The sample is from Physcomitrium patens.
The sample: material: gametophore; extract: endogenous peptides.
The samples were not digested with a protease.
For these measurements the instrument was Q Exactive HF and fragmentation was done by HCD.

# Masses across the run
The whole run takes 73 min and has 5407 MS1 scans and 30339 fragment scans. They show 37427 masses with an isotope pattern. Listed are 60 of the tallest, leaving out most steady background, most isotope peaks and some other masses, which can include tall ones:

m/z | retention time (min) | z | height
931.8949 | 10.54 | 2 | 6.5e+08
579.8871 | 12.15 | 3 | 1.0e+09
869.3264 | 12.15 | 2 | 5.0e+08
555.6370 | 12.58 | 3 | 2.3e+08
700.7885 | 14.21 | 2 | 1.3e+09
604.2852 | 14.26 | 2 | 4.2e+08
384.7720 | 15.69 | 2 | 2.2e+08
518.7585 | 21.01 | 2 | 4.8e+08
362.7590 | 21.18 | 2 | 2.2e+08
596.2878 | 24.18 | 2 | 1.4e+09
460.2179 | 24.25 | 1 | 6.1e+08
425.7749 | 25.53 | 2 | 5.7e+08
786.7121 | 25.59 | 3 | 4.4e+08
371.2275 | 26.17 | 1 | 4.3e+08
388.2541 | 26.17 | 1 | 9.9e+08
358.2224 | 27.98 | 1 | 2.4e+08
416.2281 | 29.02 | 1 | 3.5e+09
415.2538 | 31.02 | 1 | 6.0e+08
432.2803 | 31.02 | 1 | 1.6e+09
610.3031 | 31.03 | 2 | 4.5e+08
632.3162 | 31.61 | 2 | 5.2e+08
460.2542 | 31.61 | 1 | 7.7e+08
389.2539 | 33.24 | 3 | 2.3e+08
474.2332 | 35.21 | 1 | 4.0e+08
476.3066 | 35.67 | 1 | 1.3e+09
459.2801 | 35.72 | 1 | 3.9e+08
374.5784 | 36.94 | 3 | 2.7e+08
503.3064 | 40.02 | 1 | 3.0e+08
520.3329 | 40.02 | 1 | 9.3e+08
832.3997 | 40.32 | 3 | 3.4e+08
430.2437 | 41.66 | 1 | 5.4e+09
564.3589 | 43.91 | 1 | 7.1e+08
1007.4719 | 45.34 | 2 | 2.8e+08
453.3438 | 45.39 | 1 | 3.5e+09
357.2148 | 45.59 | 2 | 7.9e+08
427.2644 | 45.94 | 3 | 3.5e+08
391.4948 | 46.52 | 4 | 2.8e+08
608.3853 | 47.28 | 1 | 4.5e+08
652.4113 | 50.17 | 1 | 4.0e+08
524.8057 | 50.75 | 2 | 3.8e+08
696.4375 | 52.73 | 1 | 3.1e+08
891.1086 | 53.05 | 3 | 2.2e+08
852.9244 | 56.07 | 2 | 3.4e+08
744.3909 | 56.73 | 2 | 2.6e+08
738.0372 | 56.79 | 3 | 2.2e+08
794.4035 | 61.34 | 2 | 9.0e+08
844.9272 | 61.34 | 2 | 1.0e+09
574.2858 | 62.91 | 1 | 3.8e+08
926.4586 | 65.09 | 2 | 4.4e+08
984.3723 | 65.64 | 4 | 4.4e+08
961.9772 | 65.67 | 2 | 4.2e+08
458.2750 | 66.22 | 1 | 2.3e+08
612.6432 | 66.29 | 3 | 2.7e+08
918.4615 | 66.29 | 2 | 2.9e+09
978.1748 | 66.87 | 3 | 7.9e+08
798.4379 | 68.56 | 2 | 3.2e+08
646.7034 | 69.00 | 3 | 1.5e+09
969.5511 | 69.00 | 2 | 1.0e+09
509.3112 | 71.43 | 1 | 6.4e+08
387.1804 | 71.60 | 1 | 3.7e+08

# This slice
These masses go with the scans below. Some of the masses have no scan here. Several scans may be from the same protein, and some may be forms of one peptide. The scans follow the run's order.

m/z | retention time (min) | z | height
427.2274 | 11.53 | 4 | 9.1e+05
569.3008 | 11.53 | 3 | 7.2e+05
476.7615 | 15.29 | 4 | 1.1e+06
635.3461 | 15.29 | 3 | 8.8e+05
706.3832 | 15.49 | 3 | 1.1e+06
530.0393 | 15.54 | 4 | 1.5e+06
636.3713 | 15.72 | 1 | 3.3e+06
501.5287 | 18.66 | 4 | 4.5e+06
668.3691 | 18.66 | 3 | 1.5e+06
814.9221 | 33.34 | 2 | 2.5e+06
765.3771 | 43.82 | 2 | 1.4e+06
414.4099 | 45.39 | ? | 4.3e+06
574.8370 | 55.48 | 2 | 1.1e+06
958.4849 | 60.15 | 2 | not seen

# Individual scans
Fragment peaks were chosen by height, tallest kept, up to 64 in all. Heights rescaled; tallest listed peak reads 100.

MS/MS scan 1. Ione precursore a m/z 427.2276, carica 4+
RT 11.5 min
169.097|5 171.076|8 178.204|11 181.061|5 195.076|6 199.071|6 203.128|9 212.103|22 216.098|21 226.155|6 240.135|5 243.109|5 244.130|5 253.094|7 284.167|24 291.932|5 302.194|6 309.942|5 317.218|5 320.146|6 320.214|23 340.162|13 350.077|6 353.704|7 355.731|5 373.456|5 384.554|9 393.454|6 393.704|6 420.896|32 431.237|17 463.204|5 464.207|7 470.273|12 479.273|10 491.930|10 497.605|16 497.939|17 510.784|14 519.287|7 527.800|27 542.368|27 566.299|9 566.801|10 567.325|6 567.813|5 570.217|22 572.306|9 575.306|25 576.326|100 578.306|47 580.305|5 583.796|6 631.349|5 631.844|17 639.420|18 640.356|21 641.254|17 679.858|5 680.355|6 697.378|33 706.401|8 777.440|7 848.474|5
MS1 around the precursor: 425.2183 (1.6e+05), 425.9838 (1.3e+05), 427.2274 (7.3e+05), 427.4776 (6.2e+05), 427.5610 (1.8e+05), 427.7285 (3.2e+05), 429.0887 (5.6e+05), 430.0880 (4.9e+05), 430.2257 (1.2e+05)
Matched peaks: 470.273 = y4 | 567.325 = y5 | 284.167 = y5(2+) | 479.273 = y8(2+) | 527.800 = y9(2+) | 576.326 = y10(2+) | 384.554 = y10(3+) | 640.356 = y11(2+) | 697.378 = y12(2+) | 497.605 = y13(3+) | 373.456 = y13(4+) | 216.098 = b2 | 519.287 = y9-NH3(2+) | 567.813 = y10-NH3(2+) | 631.349 = y11-H2O(2+) | 631.844 = y11-NH3(2+) | 199.071 = b2-NH3 | 340.162 = int PNQ | 497.939 = y13(3+) iso1
Plausible peptides: {"TNPNQPPPRHPPTRP": "99%"}
Protein: Uncharacterized protein (PHYPA_025359, A0A2K1IVW2)

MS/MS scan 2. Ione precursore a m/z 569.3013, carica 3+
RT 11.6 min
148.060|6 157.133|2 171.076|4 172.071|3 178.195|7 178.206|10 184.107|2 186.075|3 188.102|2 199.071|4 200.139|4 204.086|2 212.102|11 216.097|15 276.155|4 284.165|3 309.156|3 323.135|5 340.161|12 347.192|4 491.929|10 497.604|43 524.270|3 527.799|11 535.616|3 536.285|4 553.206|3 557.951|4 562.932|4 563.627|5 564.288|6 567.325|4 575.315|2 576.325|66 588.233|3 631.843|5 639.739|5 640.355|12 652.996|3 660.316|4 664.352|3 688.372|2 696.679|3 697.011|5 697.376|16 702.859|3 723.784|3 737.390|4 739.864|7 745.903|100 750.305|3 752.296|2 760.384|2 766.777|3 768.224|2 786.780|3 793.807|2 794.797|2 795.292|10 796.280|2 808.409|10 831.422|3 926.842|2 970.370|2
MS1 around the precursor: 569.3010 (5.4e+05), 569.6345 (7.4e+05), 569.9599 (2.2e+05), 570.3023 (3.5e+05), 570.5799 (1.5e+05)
The same neutral mass as scan 1, in a different charge state and at about the same time. The peaks in common include that scan's b2, y5, y5(2+), y9(2+), y10(2+), y11(2+), y12(2+) and y13(3+).
Matched peaks: 567.325 = y5 | 284.165 = y5(2+) | 527.799 = y9(2+) | 576.325 = y10(2+) | 640.355 = y11(2+) | 697.376 = y12(2+) | 745.903 = y13(2+) | 497.604 = y13(3+) | 535.616 = y14(3+) | 216.097 = b2 | 631.843 = y11-NH3(2+) | 688.372 = y12-H2O(2+) | 737.390 = y13-NH3(2+) | 199.071 = b2-NH3 | 188.102 = a2 | 563.627 = prec-NH3(3+) | 184.107 = int NP-CO | 212.102 = int NP | 340.161 = int PNQ
Plausible peptides: {"TNPNQPPPRHPPTRP": "90%"}
Protein: Uncharacterized protein (PHYPA_025359, A0A2K1IVW2)

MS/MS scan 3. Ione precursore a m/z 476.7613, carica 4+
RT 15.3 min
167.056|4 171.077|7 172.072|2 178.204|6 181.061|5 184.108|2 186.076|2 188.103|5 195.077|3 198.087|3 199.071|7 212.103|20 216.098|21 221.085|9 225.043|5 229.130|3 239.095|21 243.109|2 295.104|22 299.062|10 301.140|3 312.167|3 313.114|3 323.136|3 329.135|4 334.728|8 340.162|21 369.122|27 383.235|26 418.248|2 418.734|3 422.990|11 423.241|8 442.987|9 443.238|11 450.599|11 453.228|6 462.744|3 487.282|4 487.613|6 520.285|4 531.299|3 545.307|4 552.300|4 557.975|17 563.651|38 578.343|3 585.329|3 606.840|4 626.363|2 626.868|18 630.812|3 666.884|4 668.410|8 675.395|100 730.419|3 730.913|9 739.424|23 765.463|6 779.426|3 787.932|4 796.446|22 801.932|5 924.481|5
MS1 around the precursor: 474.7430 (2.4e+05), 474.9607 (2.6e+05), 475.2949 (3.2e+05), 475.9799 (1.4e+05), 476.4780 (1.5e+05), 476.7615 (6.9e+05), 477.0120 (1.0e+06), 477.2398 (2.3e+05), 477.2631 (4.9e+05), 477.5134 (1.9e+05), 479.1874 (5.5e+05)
Compared with scan 2, the neutral mass is about 198.13 Da heavier. The peaks in common include that scan's b2. Moved by the same mass, divided by the ion's charge: that scan's y5 to 765.463 (y7 here), y5(2+) to 383.235 (y7(2+) here), y9(2+) to 626.868 (y11(2+) here), y10(2+) to 675.395 (y12(2+) here), y11(2+) to 739.424 (y13(2+) here).
Matched peaks: 668.410 = y6 | 765.463 = y7 | 383.235 = y7(2+) | 578.343 = y10(2+) | 626.868 = y11(2+) | 418.248 = y11(3+) | 675.395 = y12(2+) | 450.599 = y12(3+) | 739.424 = y13(2+) | 796.446 = y14(2+) | 531.299 = y14(3+) | 563.651 = y15(3+) | 422.990 = y15(4+) | 216.098 = b2 | 666.884 = y12-NH3(2+) | 730.419 = y13-H2O(2+) | 730.913 = y13-NH3(2+) | 787.932 = y14-NH3(2+) | 198.087 = b2-H2O | 199.071 = b2-NH3 | 188.103 = a2 | 184.108 = int NP-CO | 212.103 = int NP | 243.109 = int NQ | 340.162 = int PNQ | 585.329 = int PPPRH | 423.241 = y15(4+) iso1
Plausible peptides: {"TNPNQPPPRHPPTRPVV": "99%"}
Protein: Uncharacterized protein (PHYPA_025359, A0A2K1IVW2)

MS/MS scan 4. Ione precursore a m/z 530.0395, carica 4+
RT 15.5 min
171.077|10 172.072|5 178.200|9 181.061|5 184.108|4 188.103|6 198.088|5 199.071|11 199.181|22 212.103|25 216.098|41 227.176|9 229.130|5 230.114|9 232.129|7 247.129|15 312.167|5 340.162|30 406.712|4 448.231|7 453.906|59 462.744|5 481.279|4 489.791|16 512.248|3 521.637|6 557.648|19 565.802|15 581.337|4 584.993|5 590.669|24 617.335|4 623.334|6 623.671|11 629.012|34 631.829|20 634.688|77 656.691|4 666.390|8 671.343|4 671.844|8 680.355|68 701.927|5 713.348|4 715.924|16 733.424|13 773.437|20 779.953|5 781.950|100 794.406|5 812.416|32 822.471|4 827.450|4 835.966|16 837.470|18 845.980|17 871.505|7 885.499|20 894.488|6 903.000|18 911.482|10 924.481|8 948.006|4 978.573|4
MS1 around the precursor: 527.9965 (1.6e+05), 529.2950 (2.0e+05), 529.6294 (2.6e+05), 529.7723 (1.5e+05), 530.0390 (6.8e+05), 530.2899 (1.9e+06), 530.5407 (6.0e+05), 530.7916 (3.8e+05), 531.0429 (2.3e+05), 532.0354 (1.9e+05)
Relative to scan 3, the neutral mass is about 213.11 Da heavier. Recurring here: scan 3's b2. Moved by the same mass, divided by the ion's charge: scan 3's y7 to 978.573 (y9 here), y7(2+) to 489.791 (y9(2+) here), y11(2+) to 733.424 (y13(2+) here), y12(2+) to 781.950 (y14(2+) here), y12(3+) to 521.637 (y14(3+) here).
Matched peaks: 232.129 = y2 | 978.573 = y9 | 489.791 = y9(2+) | 733.424 = y13(2+) | 781.950 = y14(2+) | 521.637 = y14(3+) | 845.980 = y15(2+) | 903.000 = y16(2+) | 634.688 = y17(3+) | 216.098 = b2 | 666.390 = y6-NH3 | 481.279 = y9-NH3(2+) | 773.437 = y14-NH3(2+) | 837.470 = y15-NH3(2+) | 894.488 = y16-NH3(2+) | 198.088 = b2-H2O | 199.071 = b2-NH3 | 188.103 = a2 | 340.162 = int PNQ
Plausible peptides: {"TNPNQPPPRHPPTRPVVVN": "90%"}
Protein: Uncharacterized protein (PHYPA_025359, A0A2K1IVW2)

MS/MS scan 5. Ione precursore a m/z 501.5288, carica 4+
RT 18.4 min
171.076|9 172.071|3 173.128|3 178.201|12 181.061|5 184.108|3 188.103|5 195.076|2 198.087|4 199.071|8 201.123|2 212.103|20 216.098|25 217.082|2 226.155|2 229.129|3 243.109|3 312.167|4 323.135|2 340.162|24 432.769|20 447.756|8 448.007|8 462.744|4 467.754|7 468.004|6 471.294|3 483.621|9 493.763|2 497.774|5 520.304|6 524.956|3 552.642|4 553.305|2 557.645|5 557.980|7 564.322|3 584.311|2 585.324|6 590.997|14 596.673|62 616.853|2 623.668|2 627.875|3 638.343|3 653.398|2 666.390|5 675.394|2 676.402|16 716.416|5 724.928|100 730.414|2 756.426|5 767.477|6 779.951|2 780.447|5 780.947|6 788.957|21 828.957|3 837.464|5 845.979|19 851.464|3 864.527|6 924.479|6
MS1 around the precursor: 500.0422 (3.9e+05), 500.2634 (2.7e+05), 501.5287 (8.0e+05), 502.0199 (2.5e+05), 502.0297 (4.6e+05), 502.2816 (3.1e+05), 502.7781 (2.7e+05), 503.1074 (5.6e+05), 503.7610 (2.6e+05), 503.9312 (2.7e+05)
Compared with scan 3, this peptide measures about 99.07 Da heavier. Shared peaks include that scan's b2. Moved by the same mass, divided by the ion's charge: that scan's y6 to 767.477 (y7 here), y7 to 864.527 (y8 here), y7(2+) to 432.769 (y8(2+) here), y10(2+) to 627.875 (y11(2+) here), y11(2+) to 676.402 (y12(2+) here).
Matched peaks: 767.477 = y7 | 864.527 = y8 | 432.769 = y8(2+) | 627.875 = y11(2+) | 676.402 = y12(2+) | 724.928 = y13(2+) | 483.621 = y13(3+) | 788.957 = y14(2+) | 845.979 = y15(2+) | 564.322 = y15(3+) | 596.673 = y16(3+) | 447.756 = y16(4+) | 216.098 = b2 | 653.398 = y6-NH3 | 716.416 = y13-NH3(2+) | 779.951 = y14-H2O(2+) | 780.447 = y14-NH3(2+) | 837.464 = y15-NH3(2+) | 198.087 = b2-H2O | 199.071 = b2-NH3 | 188.103 = a2 | 184.108 = int NP-CO | 212.103 = int NP | 243.109 = int NQ | 340.162 = int PNQ | 585.324 = int PPPRH | 448.007 = y16(4+) iso1 | 780.947 = y14-NH3(2+) iso1
Plausible peptides: {"TNPNQPPPRHPPTRPVVV": "90%"}
Protein: Uncharacterized protein (PHYPA_025359, A0A2K1IVW2)

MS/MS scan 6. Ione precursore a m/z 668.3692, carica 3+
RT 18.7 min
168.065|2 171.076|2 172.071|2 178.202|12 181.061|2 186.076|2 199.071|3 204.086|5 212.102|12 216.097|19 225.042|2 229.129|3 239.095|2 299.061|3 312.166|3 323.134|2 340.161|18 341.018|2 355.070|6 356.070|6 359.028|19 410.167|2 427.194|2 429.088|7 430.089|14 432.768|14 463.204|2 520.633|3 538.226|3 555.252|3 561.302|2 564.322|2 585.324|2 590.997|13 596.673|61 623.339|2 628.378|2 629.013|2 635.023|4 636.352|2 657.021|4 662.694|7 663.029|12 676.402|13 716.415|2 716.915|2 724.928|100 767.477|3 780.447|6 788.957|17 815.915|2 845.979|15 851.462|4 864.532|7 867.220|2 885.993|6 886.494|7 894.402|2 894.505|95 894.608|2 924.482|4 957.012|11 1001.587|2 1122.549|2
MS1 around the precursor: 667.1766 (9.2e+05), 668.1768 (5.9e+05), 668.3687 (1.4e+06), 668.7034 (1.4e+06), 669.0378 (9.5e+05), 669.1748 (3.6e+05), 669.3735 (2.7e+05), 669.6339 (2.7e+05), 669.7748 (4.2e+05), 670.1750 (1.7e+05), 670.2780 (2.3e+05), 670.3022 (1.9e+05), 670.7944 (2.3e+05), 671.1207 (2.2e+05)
Same neutral mass as scan 5, at another charge and at about the same time. The peaks in common include scan 5's y8, y8(2+), y12(2+), y13(2+), y14(2+), y15(2+), y15(3+) and y16(3+).
Matched peaks: 767.477 = y7 | 864.532 = y8 | 432.768 = y8(2+) | 1001.587 = y9 | 676.402 = y12(2+) | 724.928 = y13(2+) | 788.957 = y14(2+) | 845.979 = y15(2+) | 564.322 = y15(3+) | 894.505 = y16(2+) | 596.673 = y16(3+) | 216.097 = b2 | 427.194 = b4 | 555.252 = b5 | 716.415 = y13-NH3(2+) | 780.447 = y14-NH3(2+) | 885.993 = y16-NH3(2+) | 199.071 = b2-NH3 | 410.167 = b4-NH3 | 538.226 = b5-NH3 | 1122.549 = b10-NH3 | 662.694 = prec-NH3(3+) | 212.102 = int NP | 340.161 = int PNQ | 585.324 = int PPPRH | 663.029 = prec-NH3(3+) iso1 | 716.915 = y13-NH3(2+) iso1 | 886.494 = y16-NH3(2+) iso1
Plausible peptides: {"TNPNQPPPRHPPTRPVVV": "90%"}
Protein: Uncharacterized protein (PHYPA_025359, A0A2K1IVW2)

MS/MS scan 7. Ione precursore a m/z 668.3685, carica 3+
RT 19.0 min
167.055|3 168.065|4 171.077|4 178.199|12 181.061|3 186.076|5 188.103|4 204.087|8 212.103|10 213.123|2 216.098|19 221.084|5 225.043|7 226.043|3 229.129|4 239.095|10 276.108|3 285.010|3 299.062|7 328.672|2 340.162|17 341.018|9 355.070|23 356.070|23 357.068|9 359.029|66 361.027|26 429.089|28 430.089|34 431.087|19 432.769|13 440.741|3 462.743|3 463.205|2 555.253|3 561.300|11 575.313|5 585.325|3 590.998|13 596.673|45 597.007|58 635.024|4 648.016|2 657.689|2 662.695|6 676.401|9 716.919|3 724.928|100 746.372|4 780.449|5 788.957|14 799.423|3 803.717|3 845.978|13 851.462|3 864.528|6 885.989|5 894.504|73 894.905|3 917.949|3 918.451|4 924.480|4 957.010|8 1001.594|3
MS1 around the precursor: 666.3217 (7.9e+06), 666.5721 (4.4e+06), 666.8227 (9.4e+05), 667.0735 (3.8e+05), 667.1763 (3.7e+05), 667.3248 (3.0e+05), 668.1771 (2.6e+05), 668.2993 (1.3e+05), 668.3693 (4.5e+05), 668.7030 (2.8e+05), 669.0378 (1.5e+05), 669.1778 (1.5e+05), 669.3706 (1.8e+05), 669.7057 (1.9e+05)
Same precursor as scan 6 and at about the same time. Recurring here: scan 6's y8(2+), y9, y12(2+), y13(2+), y14(2+), y15(2+), y16(2+) and y16(3+).
Matched peaks: 864.528 = y8 | 432.769 = y8(2+) | 1001.594 = y9 | 676.401 = y12(2+) | 724.928 = y13(2+) | 788.957 = y14(2+) | 845.978 = y15(2+) | 894.504 = y16(2+) | 596.673 = y16(3+) | 216.098 = b2 | 555.253 = b5 | 780.449 = y14-NH3(2+) | 885.989 = y16-NH3(2+) | 188.103 = a2 | 662.695 = prec-NH3(3+) | 340.162 = int PNQ | 585.325 = int PPPRH | 597.007 = y16(3+) iso1
Plausible peptides: {"TNPNQPPPRHPPTRPVVV": "90%"}
Protein: Uncharacterized protein (PHYPA_025359, A0A2K1IVW2)

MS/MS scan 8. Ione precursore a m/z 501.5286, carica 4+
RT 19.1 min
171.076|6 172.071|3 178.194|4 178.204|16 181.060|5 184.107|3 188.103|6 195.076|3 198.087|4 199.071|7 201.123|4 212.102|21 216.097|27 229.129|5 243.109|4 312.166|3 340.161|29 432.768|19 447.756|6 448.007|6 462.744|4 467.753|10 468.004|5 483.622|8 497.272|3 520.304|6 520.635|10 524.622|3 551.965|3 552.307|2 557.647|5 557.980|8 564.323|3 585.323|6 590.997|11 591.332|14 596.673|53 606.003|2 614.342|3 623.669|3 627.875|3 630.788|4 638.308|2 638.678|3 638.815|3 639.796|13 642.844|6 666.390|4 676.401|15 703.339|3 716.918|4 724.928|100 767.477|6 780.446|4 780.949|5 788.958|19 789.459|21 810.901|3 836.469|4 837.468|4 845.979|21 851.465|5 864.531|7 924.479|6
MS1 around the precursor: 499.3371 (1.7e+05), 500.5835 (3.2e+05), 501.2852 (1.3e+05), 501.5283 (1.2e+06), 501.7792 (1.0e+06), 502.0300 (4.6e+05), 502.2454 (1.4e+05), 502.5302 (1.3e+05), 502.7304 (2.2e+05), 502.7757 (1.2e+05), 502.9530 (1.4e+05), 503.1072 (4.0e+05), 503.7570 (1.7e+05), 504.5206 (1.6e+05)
The same neutral mass as scan 6, in a different charge state and at about the same time. The peaks in common include that scan's y8, y8(2+), y12(2+), y13(2+), y14(2+), y15(2+), y15(3+) and y16(3+).
Matched peaks: 767.477 = y7 | 864.531 = y8 | 432.768 = y8(2+) | 627.875 = y11(2+) | 676.401 = y12(2+) | 724.928 = y13(2+) | 483.622 = y13(3+) | 788.958 = y14(2+) | 845.979 = y15(2+) | 564.323 = y15(3+) | 596.673 = y16(3+) | 447.756 = y16(4+) | 216.097 = b2 | 780.446 = y14-NH3(2+) | 837.468 = y15-NH3(2+) | 198.087 = b2-H2O | 199.071 = b2-NH3 | 188.103 = a2 | 497.272 = prec-NH3(4+) | 184.107 = int NP-CO | 212.102 = int NP | 243.109 = int NQ | 340.161 = int PNQ | 585.323 = int PPPRH | 448.007 = y16(4+) iso1 | 780.949 = y14-NH3(2+) iso1 | 789.459 = y14(2+) iso1
Plausible peptides: {"TNPNQPPPRHPPTRPVVV": "90%"}
Protein: Uncharacterized protein (PHYPA_025359, A0A2K1IVW2)

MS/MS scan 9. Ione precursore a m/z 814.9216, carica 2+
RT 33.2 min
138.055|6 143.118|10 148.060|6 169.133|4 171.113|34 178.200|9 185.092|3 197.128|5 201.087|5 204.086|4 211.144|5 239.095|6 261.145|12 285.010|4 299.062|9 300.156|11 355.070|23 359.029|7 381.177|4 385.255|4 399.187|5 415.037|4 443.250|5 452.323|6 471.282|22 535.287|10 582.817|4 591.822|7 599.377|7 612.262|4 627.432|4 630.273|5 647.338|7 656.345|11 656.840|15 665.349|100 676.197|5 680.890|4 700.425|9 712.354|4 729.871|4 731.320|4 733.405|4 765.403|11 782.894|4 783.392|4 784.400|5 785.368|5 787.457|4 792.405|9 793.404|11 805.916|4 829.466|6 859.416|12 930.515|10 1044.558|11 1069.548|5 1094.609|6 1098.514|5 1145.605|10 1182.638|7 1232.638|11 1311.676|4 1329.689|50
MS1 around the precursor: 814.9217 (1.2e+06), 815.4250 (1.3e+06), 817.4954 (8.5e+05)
Matched peaks: 148.060 = y1 | 261.145 = y2 | 471.282 = y4 | 599.377 = y5 | 700.425 = y6 | 829.466 = y7 | 930.515 = y8 | 1044.558 = y9 | 1145.605 = y10 | 1232.638 = y11 | 1329.689 = y12 | 665.349 = y12(2+) | 729.871 = y13(2+) | 171.113 = b2 | 300.156 = b3 | 1311.676 = y12-H2O | 656.345 = y12-H2O(2+) | 656.840 = y12-NH3(2+) | 143.118 = a2 | 805.916 = prec-H2O(2+) | 185.092 = int PS | 201.087 = int AE | 211.144 = int PL | 452.323 = int KPLL | 630.273 = int PSTNTE
Plausible peptides: {"VAEPSTNTETKPLLE": "99%"}
Protein: Rhodanese domain-containing protein (LOC112291927, A0A2K1JJ62)

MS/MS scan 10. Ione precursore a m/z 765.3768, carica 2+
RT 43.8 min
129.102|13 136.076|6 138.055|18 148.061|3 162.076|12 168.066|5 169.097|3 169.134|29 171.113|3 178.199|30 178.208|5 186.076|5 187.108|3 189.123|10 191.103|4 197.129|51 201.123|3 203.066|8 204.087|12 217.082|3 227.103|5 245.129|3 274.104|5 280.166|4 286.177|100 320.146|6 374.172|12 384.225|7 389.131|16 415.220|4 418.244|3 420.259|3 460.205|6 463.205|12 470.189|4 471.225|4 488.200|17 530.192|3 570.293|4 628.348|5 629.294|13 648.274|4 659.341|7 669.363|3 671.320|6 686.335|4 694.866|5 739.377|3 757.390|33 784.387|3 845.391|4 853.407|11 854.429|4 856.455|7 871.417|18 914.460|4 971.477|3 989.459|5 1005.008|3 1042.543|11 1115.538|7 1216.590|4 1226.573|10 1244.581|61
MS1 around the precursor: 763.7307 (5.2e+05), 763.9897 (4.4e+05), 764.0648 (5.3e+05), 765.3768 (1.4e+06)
Matched peaks: 189.123 = y2 | 286.177 = y3 | 415.220 = y4 | 659.341 = y6 | 914.460 = y9 | 203.066 = b2 | 274.104 = b3 | 389.131 = b4 | 488.200 = b5 | 784.387 = b8 | 871.417 = b9 | 1115.538 = b11 | 1244.581 = b12 | 671.320 = b13(2+) | 171.113 = y2-H2O | 470.189 = b5-H2O | 853.407 = b9-H2O | 1226.573 = b12-H2O | 460.205 = a5 | 1216.590 = a12 | 169.097 = int PA | 169.134 = int PV-CO | 197.129 = int PV | 227.103 = int EP | 245.129 = int PF | 374.172 = int PFE | 384.225 = int KPAS | 471.225 = int PFEP | 570.293 = int PFEPV | 629.294 = int PASPFE
Plausible peptides: {"SDADVKPASPFEPVA": "99%"}
Protein: Rhodanese domain-containing protein (LOC112291927, A0A2K1JJ62)

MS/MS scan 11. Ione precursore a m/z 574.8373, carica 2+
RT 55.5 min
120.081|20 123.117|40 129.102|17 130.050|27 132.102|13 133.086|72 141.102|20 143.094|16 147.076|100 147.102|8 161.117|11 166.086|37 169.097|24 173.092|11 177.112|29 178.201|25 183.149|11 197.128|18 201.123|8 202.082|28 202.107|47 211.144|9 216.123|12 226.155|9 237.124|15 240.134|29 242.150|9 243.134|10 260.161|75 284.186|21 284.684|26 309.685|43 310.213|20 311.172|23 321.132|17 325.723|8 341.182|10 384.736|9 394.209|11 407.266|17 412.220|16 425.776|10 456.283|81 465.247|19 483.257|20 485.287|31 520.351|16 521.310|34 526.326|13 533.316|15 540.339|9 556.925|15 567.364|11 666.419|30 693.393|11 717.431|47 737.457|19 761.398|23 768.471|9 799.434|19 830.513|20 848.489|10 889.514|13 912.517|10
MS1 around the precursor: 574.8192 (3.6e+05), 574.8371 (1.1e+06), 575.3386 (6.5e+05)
Matched peaks: 147.076 = y1 | 260.161 = y2 | 456.283 = y4 | 666.419 = y6 | 737.457 = y7 | 173.092 = b2 | 341.182 = b4 | 412.220 = b5 | 483.257 = b6 | 693.393 = b8 | 889.514 = b10 | 130.050 = y1-NH3 | 243.134 = y2-NH3 | 394.209 = b5-H2O | 465.247 = b6-H2O | 242.150 = a3 | 240.134 = int PAA | 310.213 = int LPV | 311.172 = int PAAA | 407.266 = int PLPV | 520.351 = int PLPVL | 521.310 = int PAAAPL
Plausible peptides: {"ATPAAAPLPVLQ": "99%"}
Protein: Rhodanese domain-containing protein (LOC112291927, A0A2K1JJ62)

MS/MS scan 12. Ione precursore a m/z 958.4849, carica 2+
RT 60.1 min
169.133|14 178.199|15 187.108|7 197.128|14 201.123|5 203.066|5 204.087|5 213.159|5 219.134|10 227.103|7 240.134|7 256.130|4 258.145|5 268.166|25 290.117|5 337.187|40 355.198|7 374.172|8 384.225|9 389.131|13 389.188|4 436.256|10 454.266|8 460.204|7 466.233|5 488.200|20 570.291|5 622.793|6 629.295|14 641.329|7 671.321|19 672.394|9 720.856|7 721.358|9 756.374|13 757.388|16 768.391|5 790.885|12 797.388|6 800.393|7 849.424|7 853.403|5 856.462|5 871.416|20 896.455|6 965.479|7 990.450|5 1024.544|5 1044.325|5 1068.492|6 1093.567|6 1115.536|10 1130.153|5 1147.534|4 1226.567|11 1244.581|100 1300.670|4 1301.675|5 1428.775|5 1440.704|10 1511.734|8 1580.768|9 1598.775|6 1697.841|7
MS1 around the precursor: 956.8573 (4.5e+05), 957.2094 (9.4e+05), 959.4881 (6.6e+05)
Against scan 10, this peptide measures about 386.22 Da heavier. The peaks in common include that scan's b2, b4, b5, b9, b11, b12 and b13(2+). Shifted by that mass: that scan's y3 to 672.394 (y7 here), y9 to 1300.670 (y13 here).
Matched peaks: 219.134 = y2 | 672.394 = y7 | 1300.670 = y13 | 1428.775 = y14 | 203.066 = b2 | 389.131 = b4 | 488.200 = b5 | 871.416 = b9 | 1115.536 = b11 | 1244.581 = b12 | 622.793 = b12(2+) | 671.321 = b13(2+) | 1440.704 = b14 | 720.856 = b14(2+) | 1511.734 = b15 | 756.374 = b15(2+) | 1598.775 = b16 | 1697.841 = b17 | 849.424 = b17(2+) | 201.123 = y2-H2O | 853.403 = b9-H2O | 1226.567 = b12-H2O | 1580.768 = b16-H2O | 790.885 = b16-H2O(2+) | 460.204 = a5 | 169.133 = int PV-CO | 187.108 = int SV | 197.128 = int PV | 213.159 = int VI | 227.103 = int EP | 240.134 = int VAS-H2O | 256.130 = int PAS | 258.145 = int VAS | 268.166 = int PVA | 355.198 = int PVAS | 374.172 = int PFE | 384.225 = int KPAS | 454.266 = int PVASV | 570.291 = int PFEPV | 629.295 = int PASPFE | 641.329 = int PFEPVA | 721.358 = b14(2+) iso1 | 1301.675 = y13 iso1
Plausible peptides: {"SDADVKPASPFEPVASVIS": "99%"}
Protein: Rhodanese domain-containing protein (LOC112291927, A0A2K1JJ62)

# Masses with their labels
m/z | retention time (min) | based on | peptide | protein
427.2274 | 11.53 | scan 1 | TNPNQPPPRHPPTRP | Uncharacterized protein (A0A2K1IVW2)
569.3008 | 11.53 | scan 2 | TNPNQPPPRHPPTRP | Uncharacterized protein (A0A2K1IVW2)
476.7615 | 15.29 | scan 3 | TNPNQPPPRHPPTRPVV | Uncharacterized protein (A0A2K1IVW2)
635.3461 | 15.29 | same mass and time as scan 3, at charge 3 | TNPNQPPPRHPPTRPVV | Uncharacterized protein (A0A2K1IVW2)
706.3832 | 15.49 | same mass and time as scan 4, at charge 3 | TNPNQPPPRHPPTRPVVVN | Uncharacterized protein (A0A2K1IVW2)
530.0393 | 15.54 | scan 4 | TNPNQPPPRHPPTRPVVVN | Uncharacterized protein (A0A2K1IVW2)
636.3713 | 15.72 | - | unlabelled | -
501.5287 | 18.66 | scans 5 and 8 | TNPNQPPPRHPPTRPVVV | Uncharacterized protein (A0A2K1IVW2)
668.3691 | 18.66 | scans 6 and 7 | TNPNQPPPRHPPTRPVVV | Uncharacterized protein (A0A2K1IVW2)
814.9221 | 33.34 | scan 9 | VAEPSTNTETKPLLE | Rhodanese domain-containing protein (A0A2K1JJ62)
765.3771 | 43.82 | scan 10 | SDADVKPASPFEPVA | Rhodanese domain-containing protein (A0A2K1JJ62)
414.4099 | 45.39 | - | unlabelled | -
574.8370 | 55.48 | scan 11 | ATPAAAPLPVLQ | Rhodanese domain-containing protein (A0A2K1JJ62)
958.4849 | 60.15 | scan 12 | SDADVKPASPFEPVASVIS | Rhodanese domain-containing protein (A0A2K1JJ62)

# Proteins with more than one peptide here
- Scans 1, 2, 3, 4, 5, 6, 7 and 8: 4 peptides of Uncharacterized protein (PHYPA_025359, A0A2K1IVW2). These scans cover residues 16-34 of its 73 residues.
- Scans 9, 10, 11 and 12: 4 peptides of Rhodanese domain-containing protein (LOC112291927, A0A2K1JJ62). These scans cover residues 550-561, 595-613 and 633-647 of its 713 residues.